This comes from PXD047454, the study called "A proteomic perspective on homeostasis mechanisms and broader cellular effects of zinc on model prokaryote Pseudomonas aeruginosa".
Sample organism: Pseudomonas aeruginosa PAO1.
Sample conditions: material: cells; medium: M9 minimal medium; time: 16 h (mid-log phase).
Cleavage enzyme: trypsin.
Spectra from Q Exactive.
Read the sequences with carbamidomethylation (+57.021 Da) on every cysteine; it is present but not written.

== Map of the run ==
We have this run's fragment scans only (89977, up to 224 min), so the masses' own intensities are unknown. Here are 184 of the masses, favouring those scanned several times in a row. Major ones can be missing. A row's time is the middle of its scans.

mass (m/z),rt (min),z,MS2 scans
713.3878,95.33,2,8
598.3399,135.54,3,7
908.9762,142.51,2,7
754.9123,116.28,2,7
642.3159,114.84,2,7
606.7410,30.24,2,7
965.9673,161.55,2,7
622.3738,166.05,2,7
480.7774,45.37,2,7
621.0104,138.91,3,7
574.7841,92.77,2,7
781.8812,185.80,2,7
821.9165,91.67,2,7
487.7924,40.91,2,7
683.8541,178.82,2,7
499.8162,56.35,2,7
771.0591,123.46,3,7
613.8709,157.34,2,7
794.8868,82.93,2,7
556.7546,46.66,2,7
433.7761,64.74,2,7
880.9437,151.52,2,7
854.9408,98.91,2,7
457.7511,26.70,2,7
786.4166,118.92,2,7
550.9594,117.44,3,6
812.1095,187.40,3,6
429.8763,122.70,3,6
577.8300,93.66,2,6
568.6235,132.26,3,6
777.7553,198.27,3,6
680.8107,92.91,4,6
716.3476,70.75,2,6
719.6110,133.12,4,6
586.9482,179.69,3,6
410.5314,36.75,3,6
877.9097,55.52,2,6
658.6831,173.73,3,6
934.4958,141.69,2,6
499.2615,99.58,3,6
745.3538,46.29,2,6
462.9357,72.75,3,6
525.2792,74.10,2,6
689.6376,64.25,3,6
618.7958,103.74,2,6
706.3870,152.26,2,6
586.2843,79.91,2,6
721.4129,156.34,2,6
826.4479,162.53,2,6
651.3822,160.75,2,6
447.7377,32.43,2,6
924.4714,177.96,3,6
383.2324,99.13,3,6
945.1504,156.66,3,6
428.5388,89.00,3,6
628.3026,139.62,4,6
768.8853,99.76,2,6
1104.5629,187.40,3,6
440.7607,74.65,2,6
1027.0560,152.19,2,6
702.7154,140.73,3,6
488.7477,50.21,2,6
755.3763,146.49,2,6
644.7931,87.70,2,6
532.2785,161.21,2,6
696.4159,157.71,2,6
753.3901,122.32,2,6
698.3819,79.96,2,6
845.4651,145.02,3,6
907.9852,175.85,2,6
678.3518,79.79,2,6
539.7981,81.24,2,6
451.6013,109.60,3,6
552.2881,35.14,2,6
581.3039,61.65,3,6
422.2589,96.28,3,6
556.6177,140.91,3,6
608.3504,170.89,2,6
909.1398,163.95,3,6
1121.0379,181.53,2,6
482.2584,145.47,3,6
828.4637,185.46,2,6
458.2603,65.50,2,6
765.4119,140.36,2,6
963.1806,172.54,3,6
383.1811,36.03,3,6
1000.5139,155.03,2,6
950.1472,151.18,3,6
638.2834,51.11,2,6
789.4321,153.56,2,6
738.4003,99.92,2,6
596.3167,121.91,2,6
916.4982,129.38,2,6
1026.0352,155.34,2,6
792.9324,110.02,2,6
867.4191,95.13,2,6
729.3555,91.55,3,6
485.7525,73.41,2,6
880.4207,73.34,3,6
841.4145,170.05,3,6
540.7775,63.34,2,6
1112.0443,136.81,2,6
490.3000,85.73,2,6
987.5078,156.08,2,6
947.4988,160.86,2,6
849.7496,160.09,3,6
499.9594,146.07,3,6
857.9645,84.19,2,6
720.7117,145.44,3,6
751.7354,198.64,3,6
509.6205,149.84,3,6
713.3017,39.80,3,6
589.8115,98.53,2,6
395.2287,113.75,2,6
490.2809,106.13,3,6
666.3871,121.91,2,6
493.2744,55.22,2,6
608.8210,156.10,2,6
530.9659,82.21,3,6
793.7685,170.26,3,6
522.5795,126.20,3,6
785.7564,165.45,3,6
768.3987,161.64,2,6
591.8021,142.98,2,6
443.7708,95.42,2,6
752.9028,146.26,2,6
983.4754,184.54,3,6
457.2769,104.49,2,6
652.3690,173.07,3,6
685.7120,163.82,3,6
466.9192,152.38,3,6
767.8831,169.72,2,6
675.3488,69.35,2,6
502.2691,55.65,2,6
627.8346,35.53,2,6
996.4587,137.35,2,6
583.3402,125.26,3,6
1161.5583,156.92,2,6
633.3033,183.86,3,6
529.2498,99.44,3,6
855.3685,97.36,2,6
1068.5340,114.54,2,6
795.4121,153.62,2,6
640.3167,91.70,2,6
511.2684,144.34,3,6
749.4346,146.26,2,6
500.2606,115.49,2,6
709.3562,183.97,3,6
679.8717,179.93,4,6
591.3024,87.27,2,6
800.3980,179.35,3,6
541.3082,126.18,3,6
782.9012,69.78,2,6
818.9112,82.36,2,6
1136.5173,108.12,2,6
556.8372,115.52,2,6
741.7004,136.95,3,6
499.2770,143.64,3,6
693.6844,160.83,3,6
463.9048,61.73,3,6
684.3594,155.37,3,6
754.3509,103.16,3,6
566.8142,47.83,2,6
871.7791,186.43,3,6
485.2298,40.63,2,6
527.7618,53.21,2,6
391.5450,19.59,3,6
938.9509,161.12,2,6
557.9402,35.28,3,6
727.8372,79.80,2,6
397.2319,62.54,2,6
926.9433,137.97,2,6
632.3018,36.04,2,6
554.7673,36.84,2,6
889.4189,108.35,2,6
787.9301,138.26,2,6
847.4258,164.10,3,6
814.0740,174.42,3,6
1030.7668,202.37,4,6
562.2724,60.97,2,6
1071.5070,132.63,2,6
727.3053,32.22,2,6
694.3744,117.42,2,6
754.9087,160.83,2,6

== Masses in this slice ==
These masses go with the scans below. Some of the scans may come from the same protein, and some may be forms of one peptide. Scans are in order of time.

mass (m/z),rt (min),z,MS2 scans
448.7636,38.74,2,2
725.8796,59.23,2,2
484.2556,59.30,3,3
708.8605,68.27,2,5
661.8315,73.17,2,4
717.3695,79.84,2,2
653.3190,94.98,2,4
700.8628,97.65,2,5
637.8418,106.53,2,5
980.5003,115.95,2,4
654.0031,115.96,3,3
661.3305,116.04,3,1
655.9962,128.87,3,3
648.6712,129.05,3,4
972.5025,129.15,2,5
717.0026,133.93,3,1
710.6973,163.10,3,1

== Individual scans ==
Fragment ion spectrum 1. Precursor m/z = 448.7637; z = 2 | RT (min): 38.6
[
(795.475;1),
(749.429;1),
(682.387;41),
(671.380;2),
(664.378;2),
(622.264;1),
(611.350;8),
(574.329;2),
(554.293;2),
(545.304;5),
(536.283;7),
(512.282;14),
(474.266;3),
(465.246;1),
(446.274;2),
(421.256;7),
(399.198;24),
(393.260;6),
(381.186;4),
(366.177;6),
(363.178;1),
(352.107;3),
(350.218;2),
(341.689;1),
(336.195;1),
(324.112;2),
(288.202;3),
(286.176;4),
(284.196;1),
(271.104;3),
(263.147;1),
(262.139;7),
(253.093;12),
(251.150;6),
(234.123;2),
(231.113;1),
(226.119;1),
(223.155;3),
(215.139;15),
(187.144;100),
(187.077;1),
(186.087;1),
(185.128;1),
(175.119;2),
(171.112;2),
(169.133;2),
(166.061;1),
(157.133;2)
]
Interpretation: TIAVLHDK (near certain, 99%)
Protein: Leucine-, isoleucine-, valine-, threonine-, and alanine-binding protein (braC, P21175)
Marked peaks:
* 157.133 = IA-CO internal
* 171.112 = AV internal
* 185.128 = IA internal
* 187.144 = a2
* 215.139 = b2
* 223.155 = LH-CO internal
* 251.150 = LH internal
* 253.093 = HD internal
* 262.139 = y2
* 284.196 = IAV internal
* 286.176 = b3
* 350.218 = VLH internal
* 366.177 = LHD internal
* 381.186 = y3-H2O
* 399.198 = y3
* 421.256 = AVLH internal
* 465.246 = VLHD internal
* 512.282 = y4
* 611.350 = y5
* 664.378 = y6-H2O
* 682.387 = y6
* 795.475 = y7

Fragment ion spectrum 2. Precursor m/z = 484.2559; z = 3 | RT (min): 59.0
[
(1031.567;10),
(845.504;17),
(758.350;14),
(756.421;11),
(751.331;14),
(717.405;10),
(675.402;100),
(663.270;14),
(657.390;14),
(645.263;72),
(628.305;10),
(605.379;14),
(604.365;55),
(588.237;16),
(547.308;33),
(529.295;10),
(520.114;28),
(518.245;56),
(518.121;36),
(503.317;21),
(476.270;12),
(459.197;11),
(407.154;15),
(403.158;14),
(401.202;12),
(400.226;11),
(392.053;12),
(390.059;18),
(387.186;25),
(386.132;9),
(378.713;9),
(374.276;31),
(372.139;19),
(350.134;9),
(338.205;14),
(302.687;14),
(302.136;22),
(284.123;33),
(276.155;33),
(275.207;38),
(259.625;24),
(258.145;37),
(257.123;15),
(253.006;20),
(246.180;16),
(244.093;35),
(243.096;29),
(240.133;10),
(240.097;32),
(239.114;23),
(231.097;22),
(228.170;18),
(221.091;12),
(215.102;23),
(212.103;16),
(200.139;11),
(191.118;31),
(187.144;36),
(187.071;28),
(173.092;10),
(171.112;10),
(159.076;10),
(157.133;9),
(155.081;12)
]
Interpretation: QQYGEGIATEVKK (near certain, 99%)
Protein: Leucine-, isoleucine-, valine-, threonine-, and alanine-binding protein (braC, P21175)
Marked peaks:
* 239.114 = b2-H2O
* 240.097 = b2-NH3
* 244.093 = GEG internal
* 257.123 = b2
* 275.207 = y2
* 284.123 = ATE-H2O internal
* 302.136 = ATE internal
* 302.687 = y5(2+)
* 338.205 = y6(2+)
* 350.134 = YGE internal
* 374.276 = y3
* 401.202 = ATEV internal
* 403.158 = b3-NH3
* 407.154 = YGEG internal
* 459.197 = b4-H2O
* 503.317 = y4
* 588.237 = b5-H2O
* 604.365 = y5
* 645.263 = b6-H2O
* 657.390 = y6-H2O
* 663.270 = b6
* 675.402 = y6
* 758.350 = b7-H2O
* 845.504 = y8
* 1031.567 = y10

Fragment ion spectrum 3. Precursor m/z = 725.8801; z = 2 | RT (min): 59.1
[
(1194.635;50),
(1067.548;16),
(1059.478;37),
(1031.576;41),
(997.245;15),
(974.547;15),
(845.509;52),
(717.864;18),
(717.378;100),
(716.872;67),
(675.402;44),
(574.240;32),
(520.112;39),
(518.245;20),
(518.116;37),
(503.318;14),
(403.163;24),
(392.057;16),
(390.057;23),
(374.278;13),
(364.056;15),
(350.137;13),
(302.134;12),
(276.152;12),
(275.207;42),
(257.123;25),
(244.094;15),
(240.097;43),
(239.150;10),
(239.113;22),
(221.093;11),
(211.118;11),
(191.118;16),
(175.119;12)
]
The same neutral mass as scan 2, at another charge and at about the same time. Recurring here: scan 2's b2, y2, y3, y4, y6, y8 and y10.
Interpretation: QQYGEGIATEVKK (near certain, 99%)
Protein: Leucine-, isoleucine-, valine-, threonine-, and alanine-binding protein (braC, P21175)
Marked peaks:
* 221.093 = YG internal
* 239.113 = b2-H2O
* 240.097 = b2-NH3
* 244.094 = GEG internal
* 257.123 = b2
* 275.207 = y2
* 302.134 = ATE internal
* 350.137 = YGE internal
* 374.278 = y3
* 403.163 = b3-NH3
* 503.318 = y4
* 675.402 = y6
* 716.872 = precursor-H2O(2+)
* 717.378 = precursor-H2O(2+) iso1
* 845.509 = y8
* 974.547 = y9
* 1031.576 = y10
* 1059.478 = b10-H2O
* 1194.635 = y11

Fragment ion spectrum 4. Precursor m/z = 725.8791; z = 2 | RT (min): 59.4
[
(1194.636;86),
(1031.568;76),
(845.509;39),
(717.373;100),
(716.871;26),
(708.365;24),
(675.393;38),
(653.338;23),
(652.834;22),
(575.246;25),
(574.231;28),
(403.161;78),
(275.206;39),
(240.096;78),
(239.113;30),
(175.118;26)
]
Same precursor as scan 3 and at about the same time. The peaks in common include scan 3's y2, y6, y8, y10 and y11.
Interpretation: QQYGEGIATEVKK (near certain, 99%)
Protein: Leucine-, isoleucine-, valine-, threonine-, and alanine-binding protein (braC, P21175)
Marked peaks:
* 239.113 = b2-H2O
* 240.096 = b2-NH3
* 275.206 = y2
* 403.161 = b3-NH3
* 652.834 = b12(2+)
* 653.338 = y12-NH3(2+)
* 675.393 = y6
* 716.871 = precursor-H2O(2+)
* 717.373 = precursor-NH3(2+)
* 845.509 = y8
* 1031.568 = y10
* 1194.636 = y11

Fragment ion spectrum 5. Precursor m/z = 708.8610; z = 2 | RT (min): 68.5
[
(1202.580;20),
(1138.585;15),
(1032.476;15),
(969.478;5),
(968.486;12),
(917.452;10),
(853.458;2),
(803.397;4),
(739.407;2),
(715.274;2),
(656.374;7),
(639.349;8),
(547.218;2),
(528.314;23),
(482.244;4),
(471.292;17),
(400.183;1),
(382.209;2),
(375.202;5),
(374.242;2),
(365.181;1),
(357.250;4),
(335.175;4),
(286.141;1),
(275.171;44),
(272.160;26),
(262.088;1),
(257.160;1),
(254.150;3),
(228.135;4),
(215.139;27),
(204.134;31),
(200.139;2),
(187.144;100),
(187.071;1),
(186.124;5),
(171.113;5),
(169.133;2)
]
Interpretation: TIGLDNM(ox)QGPVAGK (near certain, 99%)
Protein: Leucine-, isoleucine-, valine-, threonine-, and alanine-binding protein (braC, P21175)
Marked peaks:
* 171.113 = IG internal
* 186.124 = y2-H2O
* 187.144 = a2
* 204.134 = y2
* 215.139 = b2
* 228.135 = VAG internal
* 254.150 = b3-H2O
* 257.160 = y3-H2O
* 262.088 = NM(ox) internal
* 272.160 = b3
* 275.171 = y3
* 286.141 = GLD internal
* 374.242 = y4
* 382.209 = QGPV internal
* 400.183 = GLDN internal
* 471.292 = y5
* 528.314 = y6
* 639.349 = y7-NH3
* 656.374 = y7
* 739.407 = y8-CH4SO
* 853.458 = y9-CH4SO
* 917.452 = y9
* 1032.476 = y10
* 1138.585 = y12-CH4SO
* 1202.580 = y12

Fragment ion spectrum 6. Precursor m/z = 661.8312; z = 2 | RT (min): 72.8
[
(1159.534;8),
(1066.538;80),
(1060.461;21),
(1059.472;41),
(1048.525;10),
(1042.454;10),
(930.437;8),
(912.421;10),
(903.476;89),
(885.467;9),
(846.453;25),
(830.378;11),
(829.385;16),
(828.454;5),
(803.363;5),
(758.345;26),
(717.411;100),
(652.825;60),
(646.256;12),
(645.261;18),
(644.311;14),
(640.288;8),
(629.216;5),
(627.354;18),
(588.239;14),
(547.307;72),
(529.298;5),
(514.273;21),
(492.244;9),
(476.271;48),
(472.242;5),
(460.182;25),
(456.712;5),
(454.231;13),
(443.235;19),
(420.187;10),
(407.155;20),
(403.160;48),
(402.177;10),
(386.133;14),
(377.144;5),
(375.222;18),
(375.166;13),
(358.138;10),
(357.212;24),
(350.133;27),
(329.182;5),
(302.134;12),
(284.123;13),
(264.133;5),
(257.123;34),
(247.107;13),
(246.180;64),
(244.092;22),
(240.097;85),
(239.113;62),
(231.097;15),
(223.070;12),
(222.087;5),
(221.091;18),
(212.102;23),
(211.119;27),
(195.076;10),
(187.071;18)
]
Relative to scan 4, this peptide measures about 128.10 Da lighter. Moved by the same mass: that scan's y6 to 547.307 (y5 here), y8 to 717.411 (y7 here), y10 to 903.476 (y9 here), y11 to 1066.538 (y10 here).
Interpretation: QQYGEGIATEVK (near certain, 99%)
Protein: Leucine-, isoleucine-, valine-, threonine-, and alanine-binding protein (braC, P21175)
Marked peaks:
* 187.071 = GE internal
* 221.091 = YG internal
* 231.097 = TE internal
* 239.113 = b2-H2O
* 240.097 = b2-NH3
* 244.092 = GEG internal
* 246.180 = y2
* 257.123 = b2
* 284.123 = ATE-H2O internal
* 302.134 = ATE internal
* 350.133 = YGE internal
* 357.212 = y3-H2O
* 375.222 = y3
* 402.177 = b3-H2O
* 403.160 = b3-NH3
* 407.155 = YGEG internal
* 420.187 = b3
* 443.235 = y9-H2O(2+)
* 460.182 = b4-NH3
* 476.271 = y4
* 529.298 = y5-H2O
* 547.307 = y5
* 588.239 = b5-H2O
* 645.261 = b6-H2O
* 652.825 = precursor-H2O(2+)
* 717.411 = y7
* 758.345 = b7-H2O
* 829.385 = b8-H2O
* 846.453 = y8
* 885.467 = y9-H2O
* 903.476 = y9
* 930.437 = b9-H2O
* 1048.525 = y10-H2O
* 1059.472 = b10-H2O
* 1060.461 = b10-NH3
* 1066.538 = y10

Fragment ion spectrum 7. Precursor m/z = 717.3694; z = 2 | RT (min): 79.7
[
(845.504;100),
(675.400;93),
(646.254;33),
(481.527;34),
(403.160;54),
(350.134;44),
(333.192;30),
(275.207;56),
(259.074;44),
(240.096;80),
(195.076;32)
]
Relative to scan 4, this peptide measures about 17.02 Da lighter. The peaks in common include scan 4's y2, y6 and y8.
Interpretation: (pyro)-QQYGEGIATEVKK (near certain, 99%)
Protein: Leucine-, isoleucine-, valine-, threonine-, and alanine-binding protein (braC, P21175)
Marked peaks:
* 240.096 = b2
* 275.207 = y2
* 350.134 = YGE internal
* 403.160 = b3
* 646.254 = b6
* 675.400 = y6
* 845.504 = y8

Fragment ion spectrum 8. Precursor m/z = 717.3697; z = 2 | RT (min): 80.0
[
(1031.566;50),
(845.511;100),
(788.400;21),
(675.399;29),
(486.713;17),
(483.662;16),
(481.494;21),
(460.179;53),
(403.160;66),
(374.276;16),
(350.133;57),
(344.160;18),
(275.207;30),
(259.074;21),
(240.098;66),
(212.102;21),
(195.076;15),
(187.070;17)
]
Same precursor as scan 7 and at about the same time. Shared peaks include scan 7's b2, b3, y2, y6 and y8.
Interpretation: (pyro)-QQYGEGIATEVKK (near certain, 99%)
Protein: Leucine-, isoleucine-, valine-, threonine-, and alanine-binding protein (braC, P21175)
Marked peaks:
* 187.070 = GE internal
* 212.102 = a2
* 240.098 = b2
* 275.207 = y2
* 350.133 = YGE internal
* 374.276 = y3
* 403.160 = b3
* 460.179 = b4
* 675.399 = y6
* 845.511 = y8
* 1031.566 = y10

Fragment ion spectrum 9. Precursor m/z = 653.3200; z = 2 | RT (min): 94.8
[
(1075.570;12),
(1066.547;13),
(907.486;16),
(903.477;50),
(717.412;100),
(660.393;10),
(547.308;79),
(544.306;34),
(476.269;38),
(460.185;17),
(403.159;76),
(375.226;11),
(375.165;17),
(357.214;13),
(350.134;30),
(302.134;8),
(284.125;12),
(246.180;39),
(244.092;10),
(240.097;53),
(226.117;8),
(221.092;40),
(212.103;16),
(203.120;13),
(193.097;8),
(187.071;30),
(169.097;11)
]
Compared with scan 6, the neutral mass is about 17.02 Da lighter. Shared peaks include that scan's y2, y3, y4, y5, y7, y9 and y10. Shifted by that mass: that scan's b2 to 240.097, b3 to 403.159.
Interpretation: (pyro)-QQYGEGIATEVK (near certain, 99%)
Protein: Leucine-, isoleucine-, valine-, threonine-, and alanine-binding protein (braC, P21175)
Marked peaks:
* 187.071 = GE internal
* 193.097 = YG-CO internal
* 212.103 = a2
* 221.092 = YG internal
* 240.097 = b2
* 244.092 = GEG internal
* 246.180 = y2
* 284.125 = ATE-H2O internal
* 302.134 = ATE internal
* 350.134 = YGE internal
* 357.214 = y3-H2O
* 375.165 = a3
* 375.226 = y3
* 403.159 = b3
* 460.185 = b4
* 476.269 = y4
* 547.308 = y5
* 660.393 = y6
* 717.412 = y7
* 903.477 = y9
* 1066.547 = y10

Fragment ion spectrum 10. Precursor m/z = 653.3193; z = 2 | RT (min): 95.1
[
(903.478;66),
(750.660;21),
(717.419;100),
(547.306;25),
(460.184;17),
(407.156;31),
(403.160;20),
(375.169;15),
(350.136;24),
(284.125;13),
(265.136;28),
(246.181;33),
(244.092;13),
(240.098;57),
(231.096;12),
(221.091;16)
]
Same precursor as scan 9 and at about the same time. Recurring here: scan 9's b2, b3, b4, y2, y5, y7 and y9.
Interpretation: (pyro)-QQYGEGIATEVK (near certain, 99%)
Protein: Leucine-, isoleucine-, valine-, threonine-, and alanine-binding protein (braC, P21175)
Marked peaks:
* 221.091 = YG internal
* 231.096 = TE internal
* 240.098 = b2
* 244.092 = GEG internal
* 246.181 = y2
* 350.136 = YGE internal
* 375.169 = a3
* 403.160 = b3
* 407.156 = YGEG internal
* 460.184 = b4
* 547.306 = y5
* 717.419 = y7
* 903.478 = y9

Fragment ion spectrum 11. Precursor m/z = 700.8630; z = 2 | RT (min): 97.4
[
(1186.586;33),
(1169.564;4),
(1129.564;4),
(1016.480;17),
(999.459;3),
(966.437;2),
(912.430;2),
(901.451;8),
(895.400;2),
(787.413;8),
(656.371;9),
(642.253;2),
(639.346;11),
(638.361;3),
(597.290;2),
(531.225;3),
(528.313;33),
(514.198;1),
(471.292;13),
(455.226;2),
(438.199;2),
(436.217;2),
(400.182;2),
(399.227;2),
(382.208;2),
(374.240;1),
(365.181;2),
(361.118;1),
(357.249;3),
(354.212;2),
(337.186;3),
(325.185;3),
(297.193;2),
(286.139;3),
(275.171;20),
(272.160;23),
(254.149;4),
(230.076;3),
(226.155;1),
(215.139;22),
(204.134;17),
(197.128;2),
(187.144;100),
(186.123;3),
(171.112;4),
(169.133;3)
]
Compared with scan 5, this peptide measures about 16.00 Da lighter. Shared peaks include scan 5's b2, b3, y2, y3, y4, y5, y6 and y7. Moved by the same mass: scan 5's y9 to 901.451, y10 to 1016.480, y12 to 1186.586.
Interpretation: TIGLDNMQGPVAGK (near certain, 99%)
Protein: Leucine-, isoleucine-, valine-, threonine-, and alanine-binding protein (braC, P21175)
Marked peaks:
* 171.112 = IG internal
* 186.123 = y2-H2O
* 187.144 = a2
* 197.128 = b2-H2O
* 204.134 = y2
* 215.139 = b2
* 230.076 = DN internal
* 254.149 = b3-H2O
* 272.160 = b3
* 275.171 = y3
* 286.139 = GLD internal
* 325.185 = GPVA internal
* 361.118 = DNM internal
* 374.240 = y4
* 382.208 = QGPV internal
* 400.182 = GLDN internal
* 471.292 = y5
* 528.313 = y6
* 597.290 = b6-NH3
* 639.346 = y7-NH3
* 656.371 = y7
* 787.413 = y8
* 901.451 = y9
* 912.430 = b9-H2O
* 999.459 = y10-NH3
* 1016.480 = y10
* 1129.564 = y11
* 1169.564 = y12-NH3
* 1186.586 = y12

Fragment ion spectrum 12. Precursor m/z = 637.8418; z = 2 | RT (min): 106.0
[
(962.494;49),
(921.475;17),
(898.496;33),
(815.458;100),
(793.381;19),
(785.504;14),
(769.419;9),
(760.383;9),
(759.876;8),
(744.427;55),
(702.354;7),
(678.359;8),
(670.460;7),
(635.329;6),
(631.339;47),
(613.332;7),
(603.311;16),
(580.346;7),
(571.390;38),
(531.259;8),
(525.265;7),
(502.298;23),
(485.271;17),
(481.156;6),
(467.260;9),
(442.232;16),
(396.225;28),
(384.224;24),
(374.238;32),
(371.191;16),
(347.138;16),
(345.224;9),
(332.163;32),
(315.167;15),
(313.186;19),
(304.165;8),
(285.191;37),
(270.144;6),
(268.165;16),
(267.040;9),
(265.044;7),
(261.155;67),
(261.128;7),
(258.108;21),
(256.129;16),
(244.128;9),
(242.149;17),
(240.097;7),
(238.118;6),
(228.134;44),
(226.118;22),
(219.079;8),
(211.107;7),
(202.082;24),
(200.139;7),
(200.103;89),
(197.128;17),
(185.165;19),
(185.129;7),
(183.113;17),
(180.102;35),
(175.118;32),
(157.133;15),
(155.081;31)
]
Interpretation: AGALM(ox)AIEQINK (near certain, 99%)
Protein: Leucine-, isoleucine-, valine-, threonine-, and alanine-binding protein (braC, P21175)
Marked peaks:
* 200.103 = b3
* 242.149 = GAL internal
* 244.128 = y2-NH3
* 261.155 = y2
* 285.191 = a4
* 313.186 = b4
* 332.163 = ALM(ox) internal
* 371.191 = IEQ internal
* 374.238 = y3
* 396.225 = b5-CH4SO
* 467.260 = b6-CH4SO
* 485.271 = y4-NH3
* 502.298 = y4
* 531.259 = b6
* 580.346 = b7-CH4SO
* 613.332 = y5-H2O
* 631.339 = y5
* 744.427 = y6
* 815.458 = y7
* 898.496 = y8-CH4SO
* 962.494 = y8

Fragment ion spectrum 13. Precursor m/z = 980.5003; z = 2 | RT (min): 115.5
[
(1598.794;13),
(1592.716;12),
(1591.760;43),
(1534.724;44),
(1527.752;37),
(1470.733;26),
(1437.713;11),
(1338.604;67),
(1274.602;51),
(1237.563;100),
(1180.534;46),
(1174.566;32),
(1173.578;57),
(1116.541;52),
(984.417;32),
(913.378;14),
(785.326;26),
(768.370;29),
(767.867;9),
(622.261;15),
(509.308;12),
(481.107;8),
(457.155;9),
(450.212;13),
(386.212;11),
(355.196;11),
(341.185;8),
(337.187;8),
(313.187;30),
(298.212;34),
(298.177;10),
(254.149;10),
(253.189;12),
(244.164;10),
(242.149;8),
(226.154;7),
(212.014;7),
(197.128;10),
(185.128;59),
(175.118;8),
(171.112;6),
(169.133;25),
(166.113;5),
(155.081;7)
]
Interpretation: IALAGPVTGPVAQYGDM(ox)QR (near certain, 99%)
Protein: Leucine-, isoleucine-, valine-, threonine-, and alanine-binding protein (braC, P21175)
Marked peaks:
* 155.081 = GP internal
* 169.133 = PV-CO internal
* 171.112 = VA internal
* 175.118 = y1
* 185.128 = b2
* 197.128 = PV internal
* 242.149 = LAG internal
* 254.149 = GPV internal
* 298.177 = PVT internal
* 298.212 = b3
* 313.187 = ALAG internal
* 355.196 = GPVT internal
* 386.212 = y3-CH4SO
* 450.212 = y3
* 622.261 = y5
* 767.867 = y14(2+)
* 785.326 = y6
* 913.378 = y7
* 984.417 = y8
* 1116.541 = y10-CH4SO
* 1180.534 = y10
* 1237.563 = y11
* 1274.602 = y12-CH4SO
* 1338.604 = y12
* 1470.733 = y14-CH4SO
* 1527.752 = y15-CH4SO
* 1534.724 = y14
* 1591.760 = y15
* 1598.794 = y16-CH4SO

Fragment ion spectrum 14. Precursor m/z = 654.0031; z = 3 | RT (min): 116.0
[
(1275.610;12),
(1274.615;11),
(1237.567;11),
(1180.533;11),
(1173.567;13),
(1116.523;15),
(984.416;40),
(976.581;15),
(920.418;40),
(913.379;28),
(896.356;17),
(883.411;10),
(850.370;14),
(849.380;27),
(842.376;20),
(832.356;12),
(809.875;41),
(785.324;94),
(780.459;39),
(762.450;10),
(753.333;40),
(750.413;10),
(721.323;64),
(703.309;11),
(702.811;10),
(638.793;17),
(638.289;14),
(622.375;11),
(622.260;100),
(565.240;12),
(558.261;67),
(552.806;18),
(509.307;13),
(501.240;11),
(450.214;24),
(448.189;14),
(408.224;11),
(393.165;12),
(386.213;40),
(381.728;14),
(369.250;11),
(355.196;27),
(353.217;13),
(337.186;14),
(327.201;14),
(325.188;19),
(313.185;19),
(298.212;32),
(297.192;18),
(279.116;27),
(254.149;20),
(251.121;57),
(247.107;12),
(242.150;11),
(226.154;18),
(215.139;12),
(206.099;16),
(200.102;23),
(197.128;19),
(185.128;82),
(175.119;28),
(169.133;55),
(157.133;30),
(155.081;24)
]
Same neutral mass as scan 13, in a different charge state and at about the same time. Shared peaks include that scan's y1, y3, y5, y6, y7, y8, y10 and y11.
Interpretation: IALAGPVTGPVAQYGDM(ox)QR (near certain, 99%)
Protein: Leucine-, isoleucine-, valine-, threonine-, and alanine-binding protein (braC, P21175)
Marked peaks:
* 157.133 = a2
* 175.119 = y1
* 185.128 = b2
* 242.150 = LAG internal
* 254.149 = GPV internal
* 298.212 = b3
* 313.185 = ALAG internal
* 325.188 = AGPV internal
* 355.196 = GPVT internal
* 369.250 = b4
* 386.213 = y3-CH4SO
* 393.165 = y6(2+)
* 448.189 = y7-H2O(2+)
* 450.214 = y3
* 501.240 = y4-CH4SO
* 558.261 = y5-CH4SO
* 565.240 = y4
* 622.260 = y5
* 721.323 = y6-CH4SO
* 762.450 = b9-H2O
* 780.459 = b9
* 785.324 = y6
* 849.380 = y7-CH4SO
* 896.356 = y7-NH3
* 913.379 = y7
* 920.418 = y8-CH4SO
* 976.581 = b11
* 984.416 = y8
* 1173.567 = y11-CH4SO
* 1180.533 = y10
* 1237.567 = y11
* 1274.615 = y12-CH4SO
* 1275.610 = y12-CH4SO iso1

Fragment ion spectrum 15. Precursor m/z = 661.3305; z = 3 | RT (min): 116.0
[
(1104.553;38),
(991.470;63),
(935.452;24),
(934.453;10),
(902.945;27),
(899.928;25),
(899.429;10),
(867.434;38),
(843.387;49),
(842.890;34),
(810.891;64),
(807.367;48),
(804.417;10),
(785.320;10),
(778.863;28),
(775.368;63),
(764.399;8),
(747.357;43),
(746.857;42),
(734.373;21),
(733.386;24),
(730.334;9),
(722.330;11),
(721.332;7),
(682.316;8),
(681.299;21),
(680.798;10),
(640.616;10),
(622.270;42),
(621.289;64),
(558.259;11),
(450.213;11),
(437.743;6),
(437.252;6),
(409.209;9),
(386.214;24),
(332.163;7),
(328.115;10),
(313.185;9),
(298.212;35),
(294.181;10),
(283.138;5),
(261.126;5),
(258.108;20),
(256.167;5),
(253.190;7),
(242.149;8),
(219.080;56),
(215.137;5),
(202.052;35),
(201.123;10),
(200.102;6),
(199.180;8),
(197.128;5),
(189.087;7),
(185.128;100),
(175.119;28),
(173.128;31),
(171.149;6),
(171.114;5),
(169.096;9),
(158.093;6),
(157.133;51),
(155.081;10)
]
Interpretation: no peptide assigned

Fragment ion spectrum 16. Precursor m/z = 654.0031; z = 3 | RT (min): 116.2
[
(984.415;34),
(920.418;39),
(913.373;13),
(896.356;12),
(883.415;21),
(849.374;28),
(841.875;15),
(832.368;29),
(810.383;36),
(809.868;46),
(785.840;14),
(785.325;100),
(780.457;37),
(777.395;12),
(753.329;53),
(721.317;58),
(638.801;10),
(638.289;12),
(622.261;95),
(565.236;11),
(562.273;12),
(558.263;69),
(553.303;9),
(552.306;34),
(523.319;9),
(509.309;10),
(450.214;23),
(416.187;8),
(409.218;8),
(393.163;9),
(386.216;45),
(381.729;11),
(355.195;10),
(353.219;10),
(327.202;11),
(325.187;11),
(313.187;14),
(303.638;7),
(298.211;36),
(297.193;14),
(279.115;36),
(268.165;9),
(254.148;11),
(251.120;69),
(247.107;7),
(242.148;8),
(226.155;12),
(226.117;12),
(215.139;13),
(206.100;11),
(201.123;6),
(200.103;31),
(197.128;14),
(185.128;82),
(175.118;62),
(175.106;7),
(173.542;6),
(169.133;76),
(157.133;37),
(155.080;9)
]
Same precursor as scan 14 and at about the same time. Recurring here: that scan's y1, y3, y4, y5, y6, y6(2+), y7 and y8.
Interpretation: IALAGPVTGPVAQYGDM(ox)QR (near certain, 99%)
Protein: Leucine-, isoleucine-, valine-, threonine-, and alanine-binding protein (braC, P21175)
Marked peaks:
* 157.133 = a2
* 175.118 = y1
* 185.128 = b2
* 226.117 = AGP internal
* 242.148 = LAG internal
* 254.148 = GPV internal
* 268.165 = PVA internal
* 298.211 = b3
* 313.187 = ALAG internal
* 325.187 = AGPV internal
* 355.195 = GPVT internal
* 386.216 = y3-CH4SO
* 393.163 = y6(2+)
* 450.214 = y3
* 523.319 = b6
* 558.263 = y5-CH4SO
* 565.236 = y4
* 622.261 = y5
* 780.457 = b9
* 785.325 = y6
* 896.356 = y7-NH3
* 913.373 = y7
* 920.418 = y8-CH4SO
* 984.415 = y8

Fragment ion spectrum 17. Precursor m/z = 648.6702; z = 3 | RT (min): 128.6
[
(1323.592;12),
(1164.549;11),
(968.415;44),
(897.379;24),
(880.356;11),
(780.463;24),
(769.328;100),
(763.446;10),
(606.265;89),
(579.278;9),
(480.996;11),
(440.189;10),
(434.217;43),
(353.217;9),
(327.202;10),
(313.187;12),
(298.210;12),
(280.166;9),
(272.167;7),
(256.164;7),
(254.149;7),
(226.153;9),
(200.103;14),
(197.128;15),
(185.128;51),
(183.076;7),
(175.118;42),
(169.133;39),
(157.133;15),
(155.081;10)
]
Relative to scan 13, this peptide measures about 16.00 Da lighter. The peaks in common include scan 13's b2, b3 and y1. Shifted by that mass: that scan's y3 to 434.217, y5 to 606.265, y6 to 769.328, y7 to 897.379, y8 to 968.415.
Interpretation: IALAGPVTGPVAQYGDMQR (near certain, 99%)
Protein: Leucine-, isoleucine-, valine-, threonine-, and alanine-binding protein (braC, P21175)
Marked peaks:
* 155.081 = GP internal
* 157.133 = a2
* 169.133 = PV-CO internal
* 175.118 = y1
* 185.128 = b2
* 197.128 = PV internal
* 200.103 = AQ internal
* 254.149 = GPV internal
* 256.164 = ALA internal
* 298.210 = b3
* 313.187 = ALAG internal
* 434.217 = y3
* 440.189 = y7-H2O(2+)
* 606.265 = y5
* 769.328 = y6
* 780.463 = b9
* 880.356 = y7-NH3
* 897.379 = y7
* 968.415 = y8
* 1164.549 = y10

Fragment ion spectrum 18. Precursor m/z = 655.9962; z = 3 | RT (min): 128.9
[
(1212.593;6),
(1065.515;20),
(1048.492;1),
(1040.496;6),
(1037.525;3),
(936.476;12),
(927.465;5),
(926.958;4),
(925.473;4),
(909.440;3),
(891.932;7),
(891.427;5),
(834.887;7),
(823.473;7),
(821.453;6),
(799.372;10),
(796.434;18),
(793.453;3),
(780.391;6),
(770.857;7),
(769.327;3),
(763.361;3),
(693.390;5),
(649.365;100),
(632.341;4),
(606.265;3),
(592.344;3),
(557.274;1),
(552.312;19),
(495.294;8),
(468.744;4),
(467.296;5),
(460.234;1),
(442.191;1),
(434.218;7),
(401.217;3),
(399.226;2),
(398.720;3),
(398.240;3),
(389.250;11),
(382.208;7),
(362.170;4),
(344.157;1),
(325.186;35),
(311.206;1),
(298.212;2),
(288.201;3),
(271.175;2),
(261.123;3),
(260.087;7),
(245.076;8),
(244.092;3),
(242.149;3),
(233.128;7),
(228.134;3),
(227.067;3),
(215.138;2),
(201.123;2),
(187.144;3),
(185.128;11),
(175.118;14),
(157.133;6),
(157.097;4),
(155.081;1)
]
Interpretation: no peptide assigned

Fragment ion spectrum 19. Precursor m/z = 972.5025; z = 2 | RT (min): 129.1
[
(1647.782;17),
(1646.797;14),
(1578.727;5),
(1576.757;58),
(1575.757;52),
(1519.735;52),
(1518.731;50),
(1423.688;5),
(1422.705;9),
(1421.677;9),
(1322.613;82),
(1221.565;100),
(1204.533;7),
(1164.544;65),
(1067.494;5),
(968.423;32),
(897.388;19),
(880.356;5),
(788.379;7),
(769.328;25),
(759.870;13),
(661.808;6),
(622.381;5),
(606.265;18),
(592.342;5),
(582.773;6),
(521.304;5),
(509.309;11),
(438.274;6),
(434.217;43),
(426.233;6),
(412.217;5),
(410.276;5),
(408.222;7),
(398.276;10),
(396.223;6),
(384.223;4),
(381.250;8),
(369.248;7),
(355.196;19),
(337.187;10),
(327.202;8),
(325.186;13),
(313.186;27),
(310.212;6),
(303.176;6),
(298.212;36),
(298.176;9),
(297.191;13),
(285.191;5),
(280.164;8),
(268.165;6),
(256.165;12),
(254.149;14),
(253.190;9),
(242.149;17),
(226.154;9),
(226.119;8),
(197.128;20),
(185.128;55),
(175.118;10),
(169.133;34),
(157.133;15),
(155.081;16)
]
The same neutral mass as scan 17, in a different charge state. Recurring here: that scan's b3, y1, y3, y5, y6, y7, y8 and y10.
Interpretation: IALAGPVTGPVAQYGDMQR (near certain, 99%)
Protein: Leucine-, isoleucine-, valine-, threonine-, and alanine-binding protein (braC, P21175)
Marked peaks:
* 155.081 = GP internal
* 157.133 = a2
* 169.133 = PV-CO internal
* 175.118 = y1
* 185.128 = b2
* 197.128 = PV internal
* 226.119 = AGP internal
* 242.149 = LAG internal
* 254.149 = GPV internal
* 256.165 = ALA internal
* 268.165 = PVA internal
* 280.164 = PVT-H2O internal
* 298.176 = PVT internal
* 298.212 = b3
* 303.176 = y2
* 313.186 = ALAG internal
* 325.186 = AGPV internal
* 355.196 = GPVT internal
* 369.248 = b4
* 396.223 = PVAQ internal
* 434.217 = y3
* 582.773 = y10(2+)
* 606.265 = y5
* 661.808 = y12(2+)
* 759.870 = y14(2+)
* 769.328 = y6
* 788.379 = y15(2+)
* 880.356 = y7-NH3
* 897.388 = y7
* 968.423 = y8
* 1067.494 = y9
* 1164.544 = y10
* 1204.533 = y11-NH3
* 1221.565 = y11
* 1322.613 = y12
* 1421.677 = y13
* 1518.731 = y14
* 1519.735 = y14 iso1
* 1575.757 = y15
* 1576.757 = y15 iso1
* 1646.797 = y16

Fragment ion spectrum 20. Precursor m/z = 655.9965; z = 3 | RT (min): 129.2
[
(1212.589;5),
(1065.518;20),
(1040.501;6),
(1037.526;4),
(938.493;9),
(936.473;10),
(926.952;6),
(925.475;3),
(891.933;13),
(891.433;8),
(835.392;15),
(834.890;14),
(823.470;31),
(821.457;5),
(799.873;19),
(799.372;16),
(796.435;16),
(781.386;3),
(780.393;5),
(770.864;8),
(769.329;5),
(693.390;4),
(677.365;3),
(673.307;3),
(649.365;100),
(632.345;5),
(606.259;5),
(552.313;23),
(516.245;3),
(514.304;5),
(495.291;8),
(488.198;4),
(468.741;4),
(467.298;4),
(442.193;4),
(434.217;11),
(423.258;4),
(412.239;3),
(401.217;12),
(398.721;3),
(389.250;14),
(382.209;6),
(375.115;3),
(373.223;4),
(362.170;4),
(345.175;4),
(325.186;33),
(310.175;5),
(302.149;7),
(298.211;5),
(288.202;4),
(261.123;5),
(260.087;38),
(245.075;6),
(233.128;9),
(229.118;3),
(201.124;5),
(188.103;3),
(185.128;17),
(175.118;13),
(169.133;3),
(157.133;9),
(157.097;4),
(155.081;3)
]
Interpretation: not identified

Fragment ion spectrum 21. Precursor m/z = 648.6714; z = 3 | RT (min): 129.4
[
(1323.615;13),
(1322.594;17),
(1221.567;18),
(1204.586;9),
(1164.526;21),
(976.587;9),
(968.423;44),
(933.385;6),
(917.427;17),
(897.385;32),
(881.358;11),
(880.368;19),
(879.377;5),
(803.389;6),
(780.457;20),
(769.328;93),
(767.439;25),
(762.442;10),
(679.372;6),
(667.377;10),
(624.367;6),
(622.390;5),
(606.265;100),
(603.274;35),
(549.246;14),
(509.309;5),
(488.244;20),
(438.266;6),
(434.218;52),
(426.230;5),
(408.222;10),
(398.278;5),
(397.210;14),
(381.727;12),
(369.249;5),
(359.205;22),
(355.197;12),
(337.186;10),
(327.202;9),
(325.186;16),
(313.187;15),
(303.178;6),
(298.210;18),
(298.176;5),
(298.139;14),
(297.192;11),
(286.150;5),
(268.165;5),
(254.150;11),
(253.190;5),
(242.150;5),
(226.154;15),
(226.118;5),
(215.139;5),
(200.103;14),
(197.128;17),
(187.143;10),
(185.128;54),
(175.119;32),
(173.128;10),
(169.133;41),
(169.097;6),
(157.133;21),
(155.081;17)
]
The same neutral mass as scan 19, in a different charge state and at about the same time. Recurring here: that scan's y1, y2, y3, y5, y6, y7, y8 and y11.
Interpretation: IALAGPVTGPVAQYGDMQR (near certain, 99%)
Protein: Leucine-, isoleucine-, valine-, threonine-, and alanine-binding protein (braC, P21175)
Marked peaks:
* 155.081 = GP internal
* 157.133 = a2
* 169.133 = PV-CO internal
* 175.119 = y1
* 185.128 = b2
* 197.128 = PV internal
* 200.103 = AQ internal
* 226.118 = AGP internal
* 242.150 = LAG internal
* 254.150 = GPV internal
* 268.165 = PVA internal
* 286.150 = y2-NH3
* 298.176 = PVT internal
* 298.210 = b3
* 303.178 = y2
* 313.187 = ALAG internal
* 325.186 = AGPV internal
* 355.197 = GPVT internal
* 369.249 = b4
* 434.218 = y3
* 549.246 = y4
* 606.265 = y5
* 622.390 = b7
* 762.442 = b9-H2O
* 769.328 = y6
* 780.457 = b9
* 879.377 = y7-H2O
* 880.368 = y7-NH3
* 897.385 = y7
* 968.423 = y8
* 976.587 = b11
* 1221.567 = y11
Likely co-fragmented peptide: KVPAEVLSSLNSIDEPSR, charge 3, m/z 647.68; its peaks: y3 359.205, y4 488.244, y5 603.274, b6 624.367, y7 803.389, y8 917.427, y11 1204.586

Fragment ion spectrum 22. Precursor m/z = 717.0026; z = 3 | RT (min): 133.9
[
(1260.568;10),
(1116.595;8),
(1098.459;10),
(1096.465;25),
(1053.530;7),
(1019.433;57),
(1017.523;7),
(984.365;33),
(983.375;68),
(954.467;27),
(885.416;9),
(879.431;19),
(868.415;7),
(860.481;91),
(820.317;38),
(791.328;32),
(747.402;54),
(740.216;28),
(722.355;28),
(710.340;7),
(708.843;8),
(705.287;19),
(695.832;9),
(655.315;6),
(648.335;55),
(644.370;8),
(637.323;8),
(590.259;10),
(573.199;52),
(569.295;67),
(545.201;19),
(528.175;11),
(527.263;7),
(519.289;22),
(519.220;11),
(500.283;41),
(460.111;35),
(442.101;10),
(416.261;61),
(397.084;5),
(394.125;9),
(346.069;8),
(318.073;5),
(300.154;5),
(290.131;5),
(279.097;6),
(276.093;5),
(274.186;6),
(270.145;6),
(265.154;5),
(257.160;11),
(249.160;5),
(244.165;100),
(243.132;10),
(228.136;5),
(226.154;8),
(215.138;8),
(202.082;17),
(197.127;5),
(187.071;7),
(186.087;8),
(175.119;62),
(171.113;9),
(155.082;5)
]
Interpretation: AGGVNGAQLEGVIYDDACDPK (near certain, 99%)
Protein: Leucine-, isoleucine-, valine-, threonine-, and alanine-binding protein (braC, P21175)
Marked peaks:
* 186.087 = b3
* 226.154 = y2-H2O
* 244.165 = y2
* 300.154 = LEG internal
* 394.125 = YDD internal
* 519.220 = y4
* 527.263 = b7
* 590.259 = y5
* 655.315 = b8
* 705.287 = y6
* 820.317 = y7
* 879.431 = b10-H2O
* 954.467 = b11
* 983.375 = y8
* 1053.530 = b12
* 1096.465 = y9

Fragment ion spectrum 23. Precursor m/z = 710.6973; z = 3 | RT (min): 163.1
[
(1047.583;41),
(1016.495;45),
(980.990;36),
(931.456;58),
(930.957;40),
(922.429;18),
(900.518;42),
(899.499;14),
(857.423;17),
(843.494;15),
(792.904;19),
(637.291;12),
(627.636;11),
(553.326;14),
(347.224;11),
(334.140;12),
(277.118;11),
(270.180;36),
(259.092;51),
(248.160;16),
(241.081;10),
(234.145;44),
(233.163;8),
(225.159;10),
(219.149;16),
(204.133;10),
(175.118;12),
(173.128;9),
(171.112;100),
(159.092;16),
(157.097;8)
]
Interpretation: VAVFEGLNAGDKDFNALISK with a sodium ion in place of a proton (+21.982 Da) (unlocalised) (toss-up, 40%)
Protein: Leucine-, isoleucine-, valine-, threonine-, and alanine-binding protein (braC, P21175), if the peptide is right
Marked peaks:
* 171.112 = b2
* 234.145 = y2
* 270.180 = b3
* 334.140 = FEG internal
* 347.224 = y3
* 792.904 = y15(2+)
* 857.423 = y16(2+)
* 930.957 = y17(2+)
* 931.456 = y17(2+) iso1

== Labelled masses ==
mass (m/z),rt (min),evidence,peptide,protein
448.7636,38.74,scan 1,TIAVLHDK,braC
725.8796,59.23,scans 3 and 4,QQYGEGIATEVKK,braC
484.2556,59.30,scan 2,QQYGEGIATEVKK,braC
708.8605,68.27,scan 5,TIGLDNM(ox)QGPVAGK,braC
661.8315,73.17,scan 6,QQYGEGIATEVK,braC
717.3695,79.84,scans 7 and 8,(pyro)-QQYGEGIATEVKK,braC
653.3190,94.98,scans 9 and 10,(pyro)-QQYGEGIATEVK,braC
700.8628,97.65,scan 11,TIGLDNMQGPVAGK,braC
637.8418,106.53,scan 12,AGALM(ox)AIEQINK,braC
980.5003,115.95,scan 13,IALAGPVTGPVAQYGDM(ox)QR,braC
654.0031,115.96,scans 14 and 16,IALAGPVTGPVAQYGDM(ox)QR,braC
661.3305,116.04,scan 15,unknown,-
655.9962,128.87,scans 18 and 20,unknown,-
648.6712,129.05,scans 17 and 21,IALAGPVTGPVAQYGDMQR,braC
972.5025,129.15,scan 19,IALAGPVTGPVAQYGDMQR,braC
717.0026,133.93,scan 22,AGGVNGAQLEGVIYDDACDPK,braC
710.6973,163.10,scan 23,"VAVFEGLNAGDKDFNALISK plus a sodium ion in place of a proton (+21.982 Da), site not determined (only a guess)","braC, if the peptide is right"

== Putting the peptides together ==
- Scans 1, 2, 3, 4, 5, 6, 7, 8, 9, 10, 11, 12, 13, 14, 16, 17, 19, 21 and 22: 7 peptides of Leucine-, isoleucine-, valine-, threonine-, and alanine-binding protein (braC, P21175). These scans cover residues 32-83, 144-157 and 167-187 of its 373 residues. Scan 23 may belong here too.